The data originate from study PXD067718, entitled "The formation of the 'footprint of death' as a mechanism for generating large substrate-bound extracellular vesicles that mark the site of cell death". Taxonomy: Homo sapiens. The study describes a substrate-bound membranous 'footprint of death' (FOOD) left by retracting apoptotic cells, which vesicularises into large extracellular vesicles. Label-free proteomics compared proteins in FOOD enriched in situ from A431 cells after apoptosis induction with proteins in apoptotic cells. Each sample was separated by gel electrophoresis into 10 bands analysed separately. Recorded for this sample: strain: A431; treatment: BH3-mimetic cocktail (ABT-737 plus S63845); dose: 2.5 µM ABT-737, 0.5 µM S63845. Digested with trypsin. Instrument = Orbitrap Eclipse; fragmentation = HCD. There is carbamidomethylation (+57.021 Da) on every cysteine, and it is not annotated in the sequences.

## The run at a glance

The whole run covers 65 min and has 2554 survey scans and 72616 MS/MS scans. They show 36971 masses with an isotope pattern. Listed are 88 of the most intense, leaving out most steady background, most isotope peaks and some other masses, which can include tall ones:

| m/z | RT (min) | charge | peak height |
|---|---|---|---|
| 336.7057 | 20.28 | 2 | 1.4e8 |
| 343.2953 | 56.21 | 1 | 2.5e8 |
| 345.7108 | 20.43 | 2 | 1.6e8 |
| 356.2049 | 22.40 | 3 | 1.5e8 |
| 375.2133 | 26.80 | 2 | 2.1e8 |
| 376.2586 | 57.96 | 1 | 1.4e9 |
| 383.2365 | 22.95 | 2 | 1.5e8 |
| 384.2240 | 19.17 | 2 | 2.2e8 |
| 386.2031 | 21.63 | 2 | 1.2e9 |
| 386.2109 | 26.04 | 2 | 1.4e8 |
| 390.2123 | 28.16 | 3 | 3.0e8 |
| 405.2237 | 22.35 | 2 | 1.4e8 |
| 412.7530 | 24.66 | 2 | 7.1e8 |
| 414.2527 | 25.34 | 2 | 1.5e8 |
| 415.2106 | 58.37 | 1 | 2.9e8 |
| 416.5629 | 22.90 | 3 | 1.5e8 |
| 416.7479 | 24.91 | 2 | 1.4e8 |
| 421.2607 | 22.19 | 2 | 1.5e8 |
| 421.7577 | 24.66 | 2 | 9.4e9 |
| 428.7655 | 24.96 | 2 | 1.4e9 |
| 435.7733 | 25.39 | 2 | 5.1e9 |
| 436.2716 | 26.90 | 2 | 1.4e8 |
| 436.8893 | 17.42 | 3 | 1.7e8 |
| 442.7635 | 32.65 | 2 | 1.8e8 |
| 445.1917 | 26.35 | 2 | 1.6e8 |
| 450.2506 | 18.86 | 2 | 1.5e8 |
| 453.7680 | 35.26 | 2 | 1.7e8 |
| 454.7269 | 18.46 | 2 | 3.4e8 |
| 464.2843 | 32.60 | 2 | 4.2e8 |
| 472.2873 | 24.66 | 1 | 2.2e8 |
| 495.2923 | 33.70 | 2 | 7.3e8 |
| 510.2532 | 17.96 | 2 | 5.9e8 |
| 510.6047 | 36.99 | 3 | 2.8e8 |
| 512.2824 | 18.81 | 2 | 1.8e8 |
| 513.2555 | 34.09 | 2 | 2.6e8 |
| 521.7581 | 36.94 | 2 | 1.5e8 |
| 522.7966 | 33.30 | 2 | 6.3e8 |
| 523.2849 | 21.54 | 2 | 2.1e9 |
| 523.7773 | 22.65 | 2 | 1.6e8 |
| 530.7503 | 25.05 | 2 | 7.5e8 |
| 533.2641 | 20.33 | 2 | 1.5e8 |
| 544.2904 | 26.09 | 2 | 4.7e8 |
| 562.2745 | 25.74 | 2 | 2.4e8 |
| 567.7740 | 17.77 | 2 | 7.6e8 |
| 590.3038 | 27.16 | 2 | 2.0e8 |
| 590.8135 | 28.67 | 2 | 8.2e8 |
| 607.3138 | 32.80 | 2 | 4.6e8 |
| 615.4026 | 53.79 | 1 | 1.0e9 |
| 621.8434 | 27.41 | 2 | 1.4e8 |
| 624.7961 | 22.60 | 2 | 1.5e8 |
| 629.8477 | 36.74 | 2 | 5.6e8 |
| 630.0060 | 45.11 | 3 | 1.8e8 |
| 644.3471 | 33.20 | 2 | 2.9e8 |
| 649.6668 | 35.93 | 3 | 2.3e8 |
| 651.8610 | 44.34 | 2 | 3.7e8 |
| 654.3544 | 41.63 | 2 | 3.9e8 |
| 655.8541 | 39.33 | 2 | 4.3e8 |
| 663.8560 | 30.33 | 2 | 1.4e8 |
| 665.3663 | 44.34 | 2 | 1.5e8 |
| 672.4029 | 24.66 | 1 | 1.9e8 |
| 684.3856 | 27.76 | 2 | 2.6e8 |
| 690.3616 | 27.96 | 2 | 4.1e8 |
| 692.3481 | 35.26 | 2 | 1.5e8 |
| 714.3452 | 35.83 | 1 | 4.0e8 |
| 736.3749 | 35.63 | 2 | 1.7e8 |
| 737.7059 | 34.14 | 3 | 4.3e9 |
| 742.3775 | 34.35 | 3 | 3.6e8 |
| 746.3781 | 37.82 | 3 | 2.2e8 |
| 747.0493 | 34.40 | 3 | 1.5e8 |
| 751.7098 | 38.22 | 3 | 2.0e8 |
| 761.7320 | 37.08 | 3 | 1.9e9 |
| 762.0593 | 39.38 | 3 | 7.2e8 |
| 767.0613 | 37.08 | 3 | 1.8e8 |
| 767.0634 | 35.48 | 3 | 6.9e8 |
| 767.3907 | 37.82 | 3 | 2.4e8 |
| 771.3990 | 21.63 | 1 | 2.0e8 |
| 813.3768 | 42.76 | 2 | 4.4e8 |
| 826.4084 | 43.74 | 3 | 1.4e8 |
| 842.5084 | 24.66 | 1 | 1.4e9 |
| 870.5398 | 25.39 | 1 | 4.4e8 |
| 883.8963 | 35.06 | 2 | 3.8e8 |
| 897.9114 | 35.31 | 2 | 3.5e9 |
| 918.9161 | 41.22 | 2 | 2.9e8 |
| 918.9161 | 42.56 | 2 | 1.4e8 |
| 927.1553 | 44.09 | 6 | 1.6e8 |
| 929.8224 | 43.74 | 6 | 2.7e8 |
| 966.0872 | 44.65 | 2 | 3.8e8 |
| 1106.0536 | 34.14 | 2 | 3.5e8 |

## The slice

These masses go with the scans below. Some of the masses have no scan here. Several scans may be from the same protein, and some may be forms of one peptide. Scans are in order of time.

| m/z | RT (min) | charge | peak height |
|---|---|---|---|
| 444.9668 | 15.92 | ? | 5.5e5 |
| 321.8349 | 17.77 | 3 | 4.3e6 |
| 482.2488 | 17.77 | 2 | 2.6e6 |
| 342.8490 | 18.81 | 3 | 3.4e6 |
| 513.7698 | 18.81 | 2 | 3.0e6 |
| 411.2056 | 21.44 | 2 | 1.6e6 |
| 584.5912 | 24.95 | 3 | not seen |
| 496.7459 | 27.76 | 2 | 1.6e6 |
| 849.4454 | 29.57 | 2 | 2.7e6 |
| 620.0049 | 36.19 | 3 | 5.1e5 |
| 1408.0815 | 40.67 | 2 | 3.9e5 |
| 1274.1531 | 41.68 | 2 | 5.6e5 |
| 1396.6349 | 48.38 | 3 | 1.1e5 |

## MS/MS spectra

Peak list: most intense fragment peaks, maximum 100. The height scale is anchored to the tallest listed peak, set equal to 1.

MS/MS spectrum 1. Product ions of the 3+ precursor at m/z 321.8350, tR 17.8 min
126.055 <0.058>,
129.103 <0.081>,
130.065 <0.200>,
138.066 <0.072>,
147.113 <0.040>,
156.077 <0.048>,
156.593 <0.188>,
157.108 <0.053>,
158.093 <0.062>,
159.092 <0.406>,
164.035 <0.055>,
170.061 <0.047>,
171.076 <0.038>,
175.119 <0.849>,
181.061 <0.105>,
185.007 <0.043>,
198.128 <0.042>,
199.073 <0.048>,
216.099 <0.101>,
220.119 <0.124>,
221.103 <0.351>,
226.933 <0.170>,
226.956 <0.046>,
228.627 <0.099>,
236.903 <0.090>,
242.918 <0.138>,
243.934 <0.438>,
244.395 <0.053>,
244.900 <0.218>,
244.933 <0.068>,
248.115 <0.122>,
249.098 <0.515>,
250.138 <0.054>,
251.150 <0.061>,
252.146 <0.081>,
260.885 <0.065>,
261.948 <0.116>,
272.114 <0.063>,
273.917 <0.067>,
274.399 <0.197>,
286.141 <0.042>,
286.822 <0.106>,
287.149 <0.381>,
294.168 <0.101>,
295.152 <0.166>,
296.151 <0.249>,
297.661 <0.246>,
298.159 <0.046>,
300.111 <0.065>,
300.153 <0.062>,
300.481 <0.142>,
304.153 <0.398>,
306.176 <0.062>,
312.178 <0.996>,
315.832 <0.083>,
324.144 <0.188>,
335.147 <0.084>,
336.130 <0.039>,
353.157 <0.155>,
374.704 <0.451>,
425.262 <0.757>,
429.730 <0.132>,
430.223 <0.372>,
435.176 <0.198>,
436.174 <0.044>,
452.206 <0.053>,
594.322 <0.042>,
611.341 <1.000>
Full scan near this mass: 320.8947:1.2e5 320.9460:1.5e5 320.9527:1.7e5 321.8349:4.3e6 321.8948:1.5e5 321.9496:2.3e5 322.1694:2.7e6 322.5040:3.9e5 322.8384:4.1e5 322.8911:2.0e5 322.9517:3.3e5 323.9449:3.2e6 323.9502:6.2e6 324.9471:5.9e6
Labelled peaks: y1 = 175.119; y2 = 312.178; y2++ = 156.593; y3 = 425.262; y4 = 611.341; y4++ = 306.176; y5++ = 374.704; y5+++ = 250.138; b2 = 216.099; b3 = 353.157; y1-H2O = 157.108; y1-NH3 = 158.093; y2-H2O = 294.168; y2-NH3 = 295.152; y4-NH3++ = 297.661; y6-NH3++ = 430.223; b2-NH3 = 199.073; b3-H2O = 335.147; b3-NH3 = 336.130; precursor-H2O+++ = 315.832; internal LH = 251.150; internal HW-CO = 296.151; internal HW = 324.144; internal QHW = 452.206; imm(W) = 159.092
Proposed peptide: SQHWLHR
Probability: 0.99
Source protein: G-patch domain and KOW motifs-containing protein (GPKOW, Q92917)

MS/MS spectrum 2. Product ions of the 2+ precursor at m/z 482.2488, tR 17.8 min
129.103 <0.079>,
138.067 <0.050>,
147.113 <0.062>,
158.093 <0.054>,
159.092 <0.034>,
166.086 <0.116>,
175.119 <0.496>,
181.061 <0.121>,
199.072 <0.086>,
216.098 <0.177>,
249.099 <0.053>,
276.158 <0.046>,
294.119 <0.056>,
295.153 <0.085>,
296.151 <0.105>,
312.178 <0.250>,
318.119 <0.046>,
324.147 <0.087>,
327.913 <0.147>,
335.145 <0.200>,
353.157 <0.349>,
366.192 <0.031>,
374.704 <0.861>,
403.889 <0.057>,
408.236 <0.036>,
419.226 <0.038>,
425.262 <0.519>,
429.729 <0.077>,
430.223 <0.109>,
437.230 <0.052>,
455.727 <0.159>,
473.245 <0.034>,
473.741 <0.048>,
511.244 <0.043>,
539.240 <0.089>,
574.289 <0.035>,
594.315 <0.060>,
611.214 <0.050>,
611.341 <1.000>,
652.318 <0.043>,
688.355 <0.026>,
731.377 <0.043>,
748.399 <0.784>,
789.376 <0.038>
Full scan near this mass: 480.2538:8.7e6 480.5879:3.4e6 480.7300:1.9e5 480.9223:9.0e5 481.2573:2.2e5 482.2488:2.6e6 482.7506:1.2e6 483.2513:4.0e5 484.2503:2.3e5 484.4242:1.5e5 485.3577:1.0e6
Same neutral mass as scan 1, at another charge and at about the same time. Shared peaks include that scan's b2, b3, y1, y2, y3, y4 and y5++.
Labelled peaks: y1 = 175.119; y2 = 312.178; y3 = 425.262; y4 = 611.341; y5 = 748.399; y5++ = 374.704; b2 = 216.098; b3 = 353.157; b4 = 539.240; b5 = 652.318; b6 = 789.376; y1-NH3 = 158.093; y2-NH3 = 295.153; y3-NH3 = 408.236; y4-NH3 = 594.315; y5-NH3 = 731.377; y5-NH3++ = 366.192; y6-NH3++ = 430.223; b2-NH3 = 199.072; b3-H2O = 335.145; a4 = 511.244; precursor-H2O++ = 473.245; precursor-NH3++ = 473.741; internal HW-CO = 296.151; internal HW = 324.147; internal HWL = 437.230; internal HWLH = 574.289; imm(W) = 159.092
Proposed peptide: SQHWLHR
Probability: 0.99
Source protein: G-patch domain and KOW motifs-containing protein (GPKOW, Q92917)

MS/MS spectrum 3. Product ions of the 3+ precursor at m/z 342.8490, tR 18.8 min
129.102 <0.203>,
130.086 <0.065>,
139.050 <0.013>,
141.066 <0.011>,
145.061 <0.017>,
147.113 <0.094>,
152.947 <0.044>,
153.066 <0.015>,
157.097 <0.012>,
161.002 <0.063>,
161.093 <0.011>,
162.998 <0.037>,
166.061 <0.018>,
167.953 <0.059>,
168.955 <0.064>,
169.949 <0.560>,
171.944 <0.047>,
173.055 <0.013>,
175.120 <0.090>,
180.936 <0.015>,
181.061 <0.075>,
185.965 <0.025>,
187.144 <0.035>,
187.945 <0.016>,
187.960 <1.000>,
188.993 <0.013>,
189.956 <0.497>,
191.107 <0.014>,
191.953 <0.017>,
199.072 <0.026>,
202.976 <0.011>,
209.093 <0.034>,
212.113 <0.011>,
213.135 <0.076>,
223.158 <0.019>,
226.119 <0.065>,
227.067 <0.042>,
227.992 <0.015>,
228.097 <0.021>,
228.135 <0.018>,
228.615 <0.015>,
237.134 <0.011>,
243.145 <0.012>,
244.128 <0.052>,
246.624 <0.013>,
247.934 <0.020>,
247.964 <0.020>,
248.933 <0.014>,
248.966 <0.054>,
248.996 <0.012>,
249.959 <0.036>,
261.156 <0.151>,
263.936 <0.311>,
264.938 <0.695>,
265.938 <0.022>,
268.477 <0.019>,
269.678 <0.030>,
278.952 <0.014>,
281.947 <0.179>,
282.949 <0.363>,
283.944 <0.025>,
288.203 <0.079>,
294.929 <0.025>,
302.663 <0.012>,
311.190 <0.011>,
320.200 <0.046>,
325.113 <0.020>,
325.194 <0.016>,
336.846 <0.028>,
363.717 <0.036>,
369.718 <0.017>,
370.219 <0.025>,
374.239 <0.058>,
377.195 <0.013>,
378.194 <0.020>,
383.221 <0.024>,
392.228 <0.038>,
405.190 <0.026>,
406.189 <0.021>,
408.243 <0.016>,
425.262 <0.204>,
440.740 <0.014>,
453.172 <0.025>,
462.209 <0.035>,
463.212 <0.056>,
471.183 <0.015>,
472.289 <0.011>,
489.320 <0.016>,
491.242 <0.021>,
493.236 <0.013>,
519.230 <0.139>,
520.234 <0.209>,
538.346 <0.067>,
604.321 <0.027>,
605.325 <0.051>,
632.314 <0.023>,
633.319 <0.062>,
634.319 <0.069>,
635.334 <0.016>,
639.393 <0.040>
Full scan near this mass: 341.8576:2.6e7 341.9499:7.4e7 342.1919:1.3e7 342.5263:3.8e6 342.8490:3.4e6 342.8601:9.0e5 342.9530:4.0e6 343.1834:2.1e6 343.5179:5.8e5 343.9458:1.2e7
Labelled peaks: y1 = 175.120; y2 = 288.203; y3 = 425.262; y3++ = 213.135; y4 = 538.346; y4++ = 269.678; y5 = 639.393; y5++ = 320.200; y6++ = 363.717; y7++ = 392.228; y7-H2O++ = 383.221; y8-H2O++ = 440.740; b2-NH3 = 227.067; b5-H2O = 471.183; precursor-H2O+++ = 336.846
Proposed peptide: QDGSTIHIR
Probability: 0.90
Source protein: Large ribosomal subunit protein mL55 (MRPL55, Q7Z7F7)

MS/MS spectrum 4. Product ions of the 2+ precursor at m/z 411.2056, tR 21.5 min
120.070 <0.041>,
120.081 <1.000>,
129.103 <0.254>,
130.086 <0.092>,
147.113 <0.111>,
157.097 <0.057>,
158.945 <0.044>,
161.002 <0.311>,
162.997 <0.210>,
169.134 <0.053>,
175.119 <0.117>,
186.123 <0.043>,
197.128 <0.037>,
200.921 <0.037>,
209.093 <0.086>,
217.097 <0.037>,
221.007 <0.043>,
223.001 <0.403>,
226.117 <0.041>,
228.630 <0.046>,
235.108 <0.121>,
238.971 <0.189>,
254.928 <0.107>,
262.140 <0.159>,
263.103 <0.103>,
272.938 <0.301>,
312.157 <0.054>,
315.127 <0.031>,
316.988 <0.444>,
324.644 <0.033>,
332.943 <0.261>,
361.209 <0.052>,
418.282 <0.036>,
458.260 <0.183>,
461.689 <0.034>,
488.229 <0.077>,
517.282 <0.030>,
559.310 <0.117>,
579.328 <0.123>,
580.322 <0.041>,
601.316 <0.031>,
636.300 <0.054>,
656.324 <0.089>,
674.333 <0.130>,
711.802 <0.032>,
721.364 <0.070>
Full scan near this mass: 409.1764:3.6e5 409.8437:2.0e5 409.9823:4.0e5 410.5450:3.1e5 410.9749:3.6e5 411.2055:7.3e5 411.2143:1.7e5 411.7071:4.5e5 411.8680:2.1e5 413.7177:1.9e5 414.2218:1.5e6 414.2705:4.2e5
Labelled peaks: y1 = 147.113; y2 = 262.140; y3 = 361.209; y4 = 458.260; y5 = 559.310; y6 = 674.333; b2 = 263.103; y1-H2O = 129.103; y1-NH3 = 130.086; y6-H2O = 656.324; a2 = 235.108; internal PVD = 312.157; imm(F) = 120.081
Proposed peptide: FDTPVDK
Probability: 0.99
Source protein: Transcription initiation factor IIB (GTF2B, Q00403)

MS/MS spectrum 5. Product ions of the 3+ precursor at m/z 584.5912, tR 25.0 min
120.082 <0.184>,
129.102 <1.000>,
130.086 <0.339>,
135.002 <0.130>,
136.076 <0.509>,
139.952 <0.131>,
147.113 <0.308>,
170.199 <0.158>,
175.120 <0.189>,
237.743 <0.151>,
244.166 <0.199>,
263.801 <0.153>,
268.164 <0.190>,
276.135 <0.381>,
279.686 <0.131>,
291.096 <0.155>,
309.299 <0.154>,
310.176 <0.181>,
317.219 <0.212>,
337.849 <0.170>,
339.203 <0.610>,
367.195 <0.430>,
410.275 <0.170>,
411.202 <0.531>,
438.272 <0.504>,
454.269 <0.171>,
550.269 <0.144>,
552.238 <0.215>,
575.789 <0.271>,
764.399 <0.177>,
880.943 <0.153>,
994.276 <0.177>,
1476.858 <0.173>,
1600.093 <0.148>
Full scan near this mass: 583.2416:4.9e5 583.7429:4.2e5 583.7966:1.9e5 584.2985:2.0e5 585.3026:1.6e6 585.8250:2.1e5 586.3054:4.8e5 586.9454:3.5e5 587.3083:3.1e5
Labelled peaks: no ion series assigned
Proposed peptide: unassigned

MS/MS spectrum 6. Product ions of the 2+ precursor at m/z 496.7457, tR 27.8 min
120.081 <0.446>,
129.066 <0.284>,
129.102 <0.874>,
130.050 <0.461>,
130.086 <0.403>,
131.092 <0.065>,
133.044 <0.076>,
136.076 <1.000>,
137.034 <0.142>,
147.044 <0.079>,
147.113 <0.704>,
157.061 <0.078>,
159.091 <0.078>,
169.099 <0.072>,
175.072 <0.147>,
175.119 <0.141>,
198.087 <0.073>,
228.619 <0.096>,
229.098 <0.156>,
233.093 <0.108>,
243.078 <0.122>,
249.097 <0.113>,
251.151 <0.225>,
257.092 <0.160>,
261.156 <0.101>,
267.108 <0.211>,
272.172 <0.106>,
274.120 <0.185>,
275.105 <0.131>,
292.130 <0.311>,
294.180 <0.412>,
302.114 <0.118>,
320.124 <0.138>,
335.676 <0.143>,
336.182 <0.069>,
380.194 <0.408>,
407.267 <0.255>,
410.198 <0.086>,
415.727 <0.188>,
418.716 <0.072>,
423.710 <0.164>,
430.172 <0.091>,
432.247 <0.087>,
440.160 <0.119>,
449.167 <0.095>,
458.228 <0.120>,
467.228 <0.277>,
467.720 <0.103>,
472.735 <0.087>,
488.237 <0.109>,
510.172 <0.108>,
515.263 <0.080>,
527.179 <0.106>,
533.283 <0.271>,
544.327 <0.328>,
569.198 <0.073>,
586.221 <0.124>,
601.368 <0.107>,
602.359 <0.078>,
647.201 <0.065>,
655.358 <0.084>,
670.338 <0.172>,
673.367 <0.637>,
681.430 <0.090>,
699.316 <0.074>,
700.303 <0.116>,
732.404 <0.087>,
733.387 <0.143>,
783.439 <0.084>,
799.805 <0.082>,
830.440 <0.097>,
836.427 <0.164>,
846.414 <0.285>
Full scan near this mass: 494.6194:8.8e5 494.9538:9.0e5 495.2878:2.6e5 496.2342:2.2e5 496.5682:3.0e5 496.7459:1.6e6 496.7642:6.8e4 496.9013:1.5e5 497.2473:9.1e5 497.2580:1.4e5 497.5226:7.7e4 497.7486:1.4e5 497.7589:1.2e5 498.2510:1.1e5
Labelled peaks: y1 = 147.113; y2 = 294.180; y3 = 407.267; y4 = 544.327; y5 = 673.367; y6 = 836.427; y6++ = 418.716; b1 = 157.061; b2 = 320.124; b3 = 449.167; b4 = 586.221; b5 = 699.316; y1-H2O = 129.102; y1-NH3 = 130.086; y5-H2O = 655.358; y6-NH3++ = 410.198; b2-H2O = 302.114; b4-NH3 = 569.198; a1 = 129.066; a2 = 292.130; precursor-NH3++ = 488.237; internal EH-H2O = 249.097; internal HL = 251.151; internal EH = 267.108; internal EHL = 380.194; internal YEH = 430.172; imm(F) = 120.081; imm(Y) = 136.076
Proposed peptide: [Acetyl]-NYEHLFK
Probability: 0.85
Source protein: Mitochondrial import inner membrane translocase subunit TIM16 (PAM16, Q9Y3D7) (or a close relative)

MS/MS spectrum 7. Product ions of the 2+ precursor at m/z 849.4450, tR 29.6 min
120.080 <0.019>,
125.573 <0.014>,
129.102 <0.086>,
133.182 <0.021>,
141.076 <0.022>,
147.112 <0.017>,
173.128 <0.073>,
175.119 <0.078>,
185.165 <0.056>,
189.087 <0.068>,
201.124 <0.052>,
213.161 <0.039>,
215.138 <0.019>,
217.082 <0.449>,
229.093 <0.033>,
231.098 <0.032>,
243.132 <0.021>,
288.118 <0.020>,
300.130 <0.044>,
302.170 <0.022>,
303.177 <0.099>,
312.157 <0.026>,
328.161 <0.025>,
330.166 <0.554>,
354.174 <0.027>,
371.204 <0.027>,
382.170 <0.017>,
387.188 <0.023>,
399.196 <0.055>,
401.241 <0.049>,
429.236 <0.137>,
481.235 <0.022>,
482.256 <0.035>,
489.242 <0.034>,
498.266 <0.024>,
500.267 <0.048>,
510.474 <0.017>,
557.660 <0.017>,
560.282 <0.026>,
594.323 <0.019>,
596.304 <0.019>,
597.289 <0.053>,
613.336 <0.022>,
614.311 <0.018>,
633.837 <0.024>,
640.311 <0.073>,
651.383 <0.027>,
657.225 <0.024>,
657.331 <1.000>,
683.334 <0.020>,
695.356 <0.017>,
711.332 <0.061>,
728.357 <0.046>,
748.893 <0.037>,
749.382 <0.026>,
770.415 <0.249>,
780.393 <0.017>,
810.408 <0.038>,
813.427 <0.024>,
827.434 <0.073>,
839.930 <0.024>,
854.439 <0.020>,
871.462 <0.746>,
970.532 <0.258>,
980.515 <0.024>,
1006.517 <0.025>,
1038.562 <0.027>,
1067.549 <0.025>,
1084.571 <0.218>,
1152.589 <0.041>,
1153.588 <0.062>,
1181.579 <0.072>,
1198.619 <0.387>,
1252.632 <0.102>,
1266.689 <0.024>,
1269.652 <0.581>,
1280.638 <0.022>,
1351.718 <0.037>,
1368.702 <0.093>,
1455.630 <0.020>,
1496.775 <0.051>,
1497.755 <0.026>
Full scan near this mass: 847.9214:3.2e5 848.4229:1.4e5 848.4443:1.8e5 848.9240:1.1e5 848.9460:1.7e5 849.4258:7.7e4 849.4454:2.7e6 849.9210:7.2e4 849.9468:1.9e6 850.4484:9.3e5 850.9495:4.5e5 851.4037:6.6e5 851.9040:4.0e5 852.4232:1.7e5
Labelled peaks: y1 = 175.119; y2 = 303.177; y4 = 489.242; y5 = 560.282; y6 = 657.331; y7 = 770.415; y8 = 871.462; y9 = 970.532; y10 = 1084.571; y11 = 1198.619; y12 = 1269.652; y13 = 1368.702; b2 = 217.082; b3 = 330.166; b4 = 429.236; b5 = 500.267; b6 = 614.311; b7 = 728.357; b8 = 827.434; y6-NH3 = 640.311; y8-NH3 = 854.439; y10-NH3 = 1067.549; y11-NH3 = 1181.579; y12-NH3 = 1252.632; b3-H2O = 312.157; b5-H2O = 482.256; b6-H2O = 596.304; b6-NH3 = 597.289; b7-NH3 = 711.332; b8-NH3 = 810.408; a2 = 189.087; a3 = 302.170; a4 = 401.241; internal VT-CO = 173.128; internal LV-CO = 185.165; internal VT = 201.124; internal LV = 213.161; internal TL = 215.138; internal NN = 229.093; internal EL = 243.132; internal ANN = 300.130; internal NNV = 328.161; internal VANN = 399.196
Proposed peptide: SELVANNVTLPAGEQR
Probability: 0.99
Source protein: Lamina-associated polypeptide 2, isoforms beta/gamma (TMPO, P42167)

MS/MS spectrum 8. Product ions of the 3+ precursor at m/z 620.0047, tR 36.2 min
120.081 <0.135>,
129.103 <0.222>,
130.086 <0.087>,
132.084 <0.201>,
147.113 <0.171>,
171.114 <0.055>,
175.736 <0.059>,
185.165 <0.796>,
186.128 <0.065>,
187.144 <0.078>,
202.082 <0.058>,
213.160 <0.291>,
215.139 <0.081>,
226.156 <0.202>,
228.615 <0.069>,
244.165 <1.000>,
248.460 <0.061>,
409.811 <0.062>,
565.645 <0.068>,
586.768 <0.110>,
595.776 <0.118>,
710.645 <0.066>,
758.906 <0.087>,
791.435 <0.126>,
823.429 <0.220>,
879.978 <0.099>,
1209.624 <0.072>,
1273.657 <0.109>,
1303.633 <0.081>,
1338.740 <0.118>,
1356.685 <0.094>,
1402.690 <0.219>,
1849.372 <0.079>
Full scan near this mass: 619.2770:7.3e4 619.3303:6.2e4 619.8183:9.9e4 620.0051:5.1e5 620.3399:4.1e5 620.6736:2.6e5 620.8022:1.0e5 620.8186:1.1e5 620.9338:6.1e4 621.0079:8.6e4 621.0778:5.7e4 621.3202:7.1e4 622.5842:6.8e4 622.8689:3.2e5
Labelled peaks: y1 = 147.113; y2 = 244.165; y13++ = 758.906; y14++ = 823.429; y15++ = 879.978; b2 = 213.160; b12 = 1402.690; y1-H2O = 129.103; y1-NH3 = 130.086; y2-H2O = 226.156; a2 = 185.165; internal GL = 171.114; internal TL-CO = 187.144; internal TL = 215.139
Proposed peptide: VLEGLREDM[Oxidation]LETLVPK
Probability: 0.90
Source protein: G-patch domain and KOW motifs-containing protein (GPKOW, Q92917)

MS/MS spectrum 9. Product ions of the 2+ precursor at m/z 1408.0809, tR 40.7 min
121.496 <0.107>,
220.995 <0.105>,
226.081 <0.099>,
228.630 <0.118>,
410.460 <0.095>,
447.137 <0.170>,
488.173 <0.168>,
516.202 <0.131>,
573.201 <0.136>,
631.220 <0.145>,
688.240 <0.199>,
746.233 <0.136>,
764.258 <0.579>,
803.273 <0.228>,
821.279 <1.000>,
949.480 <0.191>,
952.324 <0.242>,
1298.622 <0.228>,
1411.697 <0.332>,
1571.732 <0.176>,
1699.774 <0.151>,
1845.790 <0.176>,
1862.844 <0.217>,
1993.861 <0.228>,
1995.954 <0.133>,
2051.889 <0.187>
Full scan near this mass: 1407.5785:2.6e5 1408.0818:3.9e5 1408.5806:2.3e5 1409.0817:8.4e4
Labelled peaks: y7 = 764.258; y8 = 821.279; y9 = 952.324; b8 = 949.480; b11 = 1298.622; b12 = 1411.697; b13 = 1571.732; b14 = 1699.774; b15 = 1862.844; b16 = 1993.861; y4-H2O = 447.137; y7-H2O = 746.233; y8-H2O = 803.273; b2-H2O = 226.081; b15-NH3 = 1845.790; internal PSDTDD = 631.220
Proposed peptide: ENQVVELHYDAICQYMGPSDTDDD at M+1
Probability: 0.90
Source protein: G-patch domain and KOW motifs-containing protein (GPKOW, Q92917)

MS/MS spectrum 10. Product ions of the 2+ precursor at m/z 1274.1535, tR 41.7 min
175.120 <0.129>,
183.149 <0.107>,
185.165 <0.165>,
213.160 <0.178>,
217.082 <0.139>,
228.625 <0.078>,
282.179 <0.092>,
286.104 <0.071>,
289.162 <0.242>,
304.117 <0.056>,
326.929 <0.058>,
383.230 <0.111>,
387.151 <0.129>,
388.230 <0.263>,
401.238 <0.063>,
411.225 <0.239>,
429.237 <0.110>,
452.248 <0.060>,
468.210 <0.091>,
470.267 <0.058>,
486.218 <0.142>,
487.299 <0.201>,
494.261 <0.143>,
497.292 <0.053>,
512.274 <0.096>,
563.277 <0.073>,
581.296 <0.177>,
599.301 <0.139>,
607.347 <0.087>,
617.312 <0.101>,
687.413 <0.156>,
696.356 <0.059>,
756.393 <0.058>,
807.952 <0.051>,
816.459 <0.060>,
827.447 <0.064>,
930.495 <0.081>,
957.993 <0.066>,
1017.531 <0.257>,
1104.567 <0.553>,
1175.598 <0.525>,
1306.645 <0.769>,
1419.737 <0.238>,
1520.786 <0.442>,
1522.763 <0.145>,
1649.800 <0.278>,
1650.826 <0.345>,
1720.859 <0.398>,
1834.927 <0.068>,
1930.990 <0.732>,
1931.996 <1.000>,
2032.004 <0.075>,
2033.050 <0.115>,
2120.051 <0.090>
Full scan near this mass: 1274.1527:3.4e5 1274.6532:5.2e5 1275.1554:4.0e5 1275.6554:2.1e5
Labelled peaks: y1 = 175.120; y2 = 289.162; y3 = 388.230; y4 = 487.299; y6 = 687.413; y7 = 816.459; y8 = 930.495; y9 = 1017.531; y10 = 1104.567; y11 = 1175.598; y12 = 1306.645; y13 = 1419.737; y14 = 1520.786; y15 = 1649.800; y16 = 1720.859; y18 = 1930.990; y19 = 2032.004; b2 = 213.160; b4 = 429.237; b6 = 617.312; b8 = 827.447; y4-NH3 = 470.267; b3-H2O = 282.179; b4-H2O = 411.225; b6-H2O = 599.301; b7-H2O = 696.356; a2 = 185.165; a4 = 401.238; internal SE = 217.082; internal TPIA = 383.230; internal PIAET = 512.274; y18 isotope = 1931.996
Proposed peptide: VISESTPIAETIMASSNESLVVNR
Probability: 0.99
Source protein: Lamina-associated polypeptide 2, isoforms beta/gamma (TMPO, P42167)

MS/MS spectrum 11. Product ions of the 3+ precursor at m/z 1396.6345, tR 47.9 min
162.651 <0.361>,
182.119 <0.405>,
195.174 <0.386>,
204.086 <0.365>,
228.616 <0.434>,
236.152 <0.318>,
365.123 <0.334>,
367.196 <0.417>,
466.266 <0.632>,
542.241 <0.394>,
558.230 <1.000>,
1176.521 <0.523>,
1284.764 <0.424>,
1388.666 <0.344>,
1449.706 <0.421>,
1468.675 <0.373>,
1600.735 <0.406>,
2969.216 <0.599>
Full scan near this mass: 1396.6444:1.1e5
Labelled peaks: no ion series assigned
Proposed peptide: none found

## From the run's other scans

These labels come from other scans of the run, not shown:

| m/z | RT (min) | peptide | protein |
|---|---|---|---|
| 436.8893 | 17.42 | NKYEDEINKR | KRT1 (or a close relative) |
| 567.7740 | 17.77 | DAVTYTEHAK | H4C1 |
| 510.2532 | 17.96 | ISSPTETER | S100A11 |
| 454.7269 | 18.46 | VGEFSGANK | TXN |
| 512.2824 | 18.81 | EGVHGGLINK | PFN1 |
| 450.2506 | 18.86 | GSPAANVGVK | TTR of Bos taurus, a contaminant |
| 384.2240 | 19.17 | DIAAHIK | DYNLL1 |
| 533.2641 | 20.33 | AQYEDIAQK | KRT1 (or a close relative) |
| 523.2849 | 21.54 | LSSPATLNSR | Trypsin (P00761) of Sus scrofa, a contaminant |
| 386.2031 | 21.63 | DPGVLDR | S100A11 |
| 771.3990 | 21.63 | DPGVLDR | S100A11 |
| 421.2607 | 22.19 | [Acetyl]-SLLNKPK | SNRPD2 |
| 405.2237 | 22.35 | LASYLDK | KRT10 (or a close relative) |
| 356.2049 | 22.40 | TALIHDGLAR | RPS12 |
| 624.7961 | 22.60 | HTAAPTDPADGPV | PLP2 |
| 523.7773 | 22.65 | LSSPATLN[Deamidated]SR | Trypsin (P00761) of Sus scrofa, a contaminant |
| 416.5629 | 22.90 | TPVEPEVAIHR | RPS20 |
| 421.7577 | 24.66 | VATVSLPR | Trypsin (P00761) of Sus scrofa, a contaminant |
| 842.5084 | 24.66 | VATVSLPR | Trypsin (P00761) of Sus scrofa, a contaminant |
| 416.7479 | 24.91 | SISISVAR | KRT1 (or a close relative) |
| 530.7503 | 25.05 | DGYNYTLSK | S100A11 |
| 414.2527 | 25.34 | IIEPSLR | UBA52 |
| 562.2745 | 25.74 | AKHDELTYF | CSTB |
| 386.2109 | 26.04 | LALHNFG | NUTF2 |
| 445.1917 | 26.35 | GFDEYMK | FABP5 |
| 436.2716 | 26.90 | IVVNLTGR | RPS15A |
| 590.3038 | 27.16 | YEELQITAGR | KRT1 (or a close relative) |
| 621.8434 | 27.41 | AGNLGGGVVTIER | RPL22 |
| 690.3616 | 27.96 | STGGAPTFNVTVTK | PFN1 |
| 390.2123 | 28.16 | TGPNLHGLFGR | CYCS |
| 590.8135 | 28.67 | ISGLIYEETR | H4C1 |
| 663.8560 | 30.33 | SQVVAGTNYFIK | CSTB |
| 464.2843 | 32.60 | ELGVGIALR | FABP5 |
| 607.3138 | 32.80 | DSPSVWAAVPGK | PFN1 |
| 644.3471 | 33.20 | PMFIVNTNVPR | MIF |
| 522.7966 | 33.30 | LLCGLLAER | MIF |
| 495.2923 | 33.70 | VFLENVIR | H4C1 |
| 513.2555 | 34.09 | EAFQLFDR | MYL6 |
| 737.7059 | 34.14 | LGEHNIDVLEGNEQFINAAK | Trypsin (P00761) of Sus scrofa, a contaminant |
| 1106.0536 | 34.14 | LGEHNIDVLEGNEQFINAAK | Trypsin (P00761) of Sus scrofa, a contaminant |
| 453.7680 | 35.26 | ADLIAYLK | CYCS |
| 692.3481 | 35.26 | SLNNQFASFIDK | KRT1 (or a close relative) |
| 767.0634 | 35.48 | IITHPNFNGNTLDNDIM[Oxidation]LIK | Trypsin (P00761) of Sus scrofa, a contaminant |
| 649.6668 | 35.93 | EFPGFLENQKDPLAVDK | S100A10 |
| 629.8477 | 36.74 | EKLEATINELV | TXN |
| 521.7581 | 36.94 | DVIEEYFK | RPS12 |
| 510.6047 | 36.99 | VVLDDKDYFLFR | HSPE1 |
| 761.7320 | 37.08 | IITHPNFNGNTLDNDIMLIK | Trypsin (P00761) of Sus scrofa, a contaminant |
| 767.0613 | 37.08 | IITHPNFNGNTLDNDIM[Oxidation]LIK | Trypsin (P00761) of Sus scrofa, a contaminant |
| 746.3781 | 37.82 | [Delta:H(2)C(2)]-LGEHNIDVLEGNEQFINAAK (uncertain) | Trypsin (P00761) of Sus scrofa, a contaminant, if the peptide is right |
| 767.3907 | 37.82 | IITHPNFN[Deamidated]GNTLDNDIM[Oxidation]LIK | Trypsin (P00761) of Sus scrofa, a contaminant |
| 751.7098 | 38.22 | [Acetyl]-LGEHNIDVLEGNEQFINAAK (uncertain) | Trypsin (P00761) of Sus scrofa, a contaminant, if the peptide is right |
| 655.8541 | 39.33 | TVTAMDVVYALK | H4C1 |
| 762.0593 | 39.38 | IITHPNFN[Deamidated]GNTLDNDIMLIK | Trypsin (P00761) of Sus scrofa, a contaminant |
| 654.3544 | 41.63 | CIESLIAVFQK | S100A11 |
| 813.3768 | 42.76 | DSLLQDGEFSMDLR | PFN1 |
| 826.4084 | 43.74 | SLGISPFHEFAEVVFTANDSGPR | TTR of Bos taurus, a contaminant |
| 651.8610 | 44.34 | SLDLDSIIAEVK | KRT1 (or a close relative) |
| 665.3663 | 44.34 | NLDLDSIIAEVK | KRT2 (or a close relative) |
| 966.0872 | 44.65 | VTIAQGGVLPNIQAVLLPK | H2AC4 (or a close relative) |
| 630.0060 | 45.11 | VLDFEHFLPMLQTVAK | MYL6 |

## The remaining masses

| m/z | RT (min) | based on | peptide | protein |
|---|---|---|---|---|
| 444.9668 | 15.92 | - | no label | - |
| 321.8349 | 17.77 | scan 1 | SQHWLHR | GPKOW |
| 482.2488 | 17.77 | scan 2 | SQHWLHR | GPKOW |
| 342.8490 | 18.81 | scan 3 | QDGSTIHIR | MRPL55 |
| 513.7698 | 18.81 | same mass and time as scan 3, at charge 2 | QDGSTIHIR | MRPL55 |
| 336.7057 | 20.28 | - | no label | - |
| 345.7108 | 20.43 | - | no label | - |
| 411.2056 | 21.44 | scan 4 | FDTPVDK | GTF2B |
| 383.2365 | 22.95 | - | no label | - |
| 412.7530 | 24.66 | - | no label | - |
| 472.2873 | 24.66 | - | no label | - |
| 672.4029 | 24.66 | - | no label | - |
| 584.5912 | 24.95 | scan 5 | no label | - |
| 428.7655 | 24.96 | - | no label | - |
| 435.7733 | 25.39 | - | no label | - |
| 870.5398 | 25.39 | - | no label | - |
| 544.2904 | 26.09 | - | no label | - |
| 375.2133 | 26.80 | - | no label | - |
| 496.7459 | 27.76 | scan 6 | [Acetyl]-NYEHLFK | PAM16 (or a close relative) |
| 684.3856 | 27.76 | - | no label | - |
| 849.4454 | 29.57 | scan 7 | SELVANNVTLPAGEQR | TMPO |
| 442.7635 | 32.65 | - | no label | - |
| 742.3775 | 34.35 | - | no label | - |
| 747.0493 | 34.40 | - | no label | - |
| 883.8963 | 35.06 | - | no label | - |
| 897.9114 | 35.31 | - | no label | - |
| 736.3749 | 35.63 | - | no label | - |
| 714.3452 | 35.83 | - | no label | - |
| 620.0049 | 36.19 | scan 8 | VLEGLREDM[Oxidation]LETLVPK | GPKOW |
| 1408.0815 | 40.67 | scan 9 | ENQVVELHYDAICQYMGPSDTDDD at M+1 | GPKOW |
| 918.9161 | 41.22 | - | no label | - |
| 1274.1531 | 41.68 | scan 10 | VISESTPIAETIMASSNESLVVNR | TMPO |
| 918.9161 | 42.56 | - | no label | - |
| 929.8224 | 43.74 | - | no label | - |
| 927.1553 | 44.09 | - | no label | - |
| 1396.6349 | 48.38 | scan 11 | no label | - |
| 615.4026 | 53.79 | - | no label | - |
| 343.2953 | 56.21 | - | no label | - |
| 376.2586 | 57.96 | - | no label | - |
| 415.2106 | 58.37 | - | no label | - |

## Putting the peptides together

- Scans 1, 2, 8 and 9: 3 peptides of G-patch domain and KOW motifs-containing protein (GPKOW, Q92917). These scans cover residues 354-360, 401-416 and 453-476 of its 476 residues.
- Scans 7 and 10: 2 peptides of Lamina-associated polypeptide 2, isoforms beta/gamma (TMPO, P42167). These scans cover residues 18-33 and 274-297 of its 454 residues.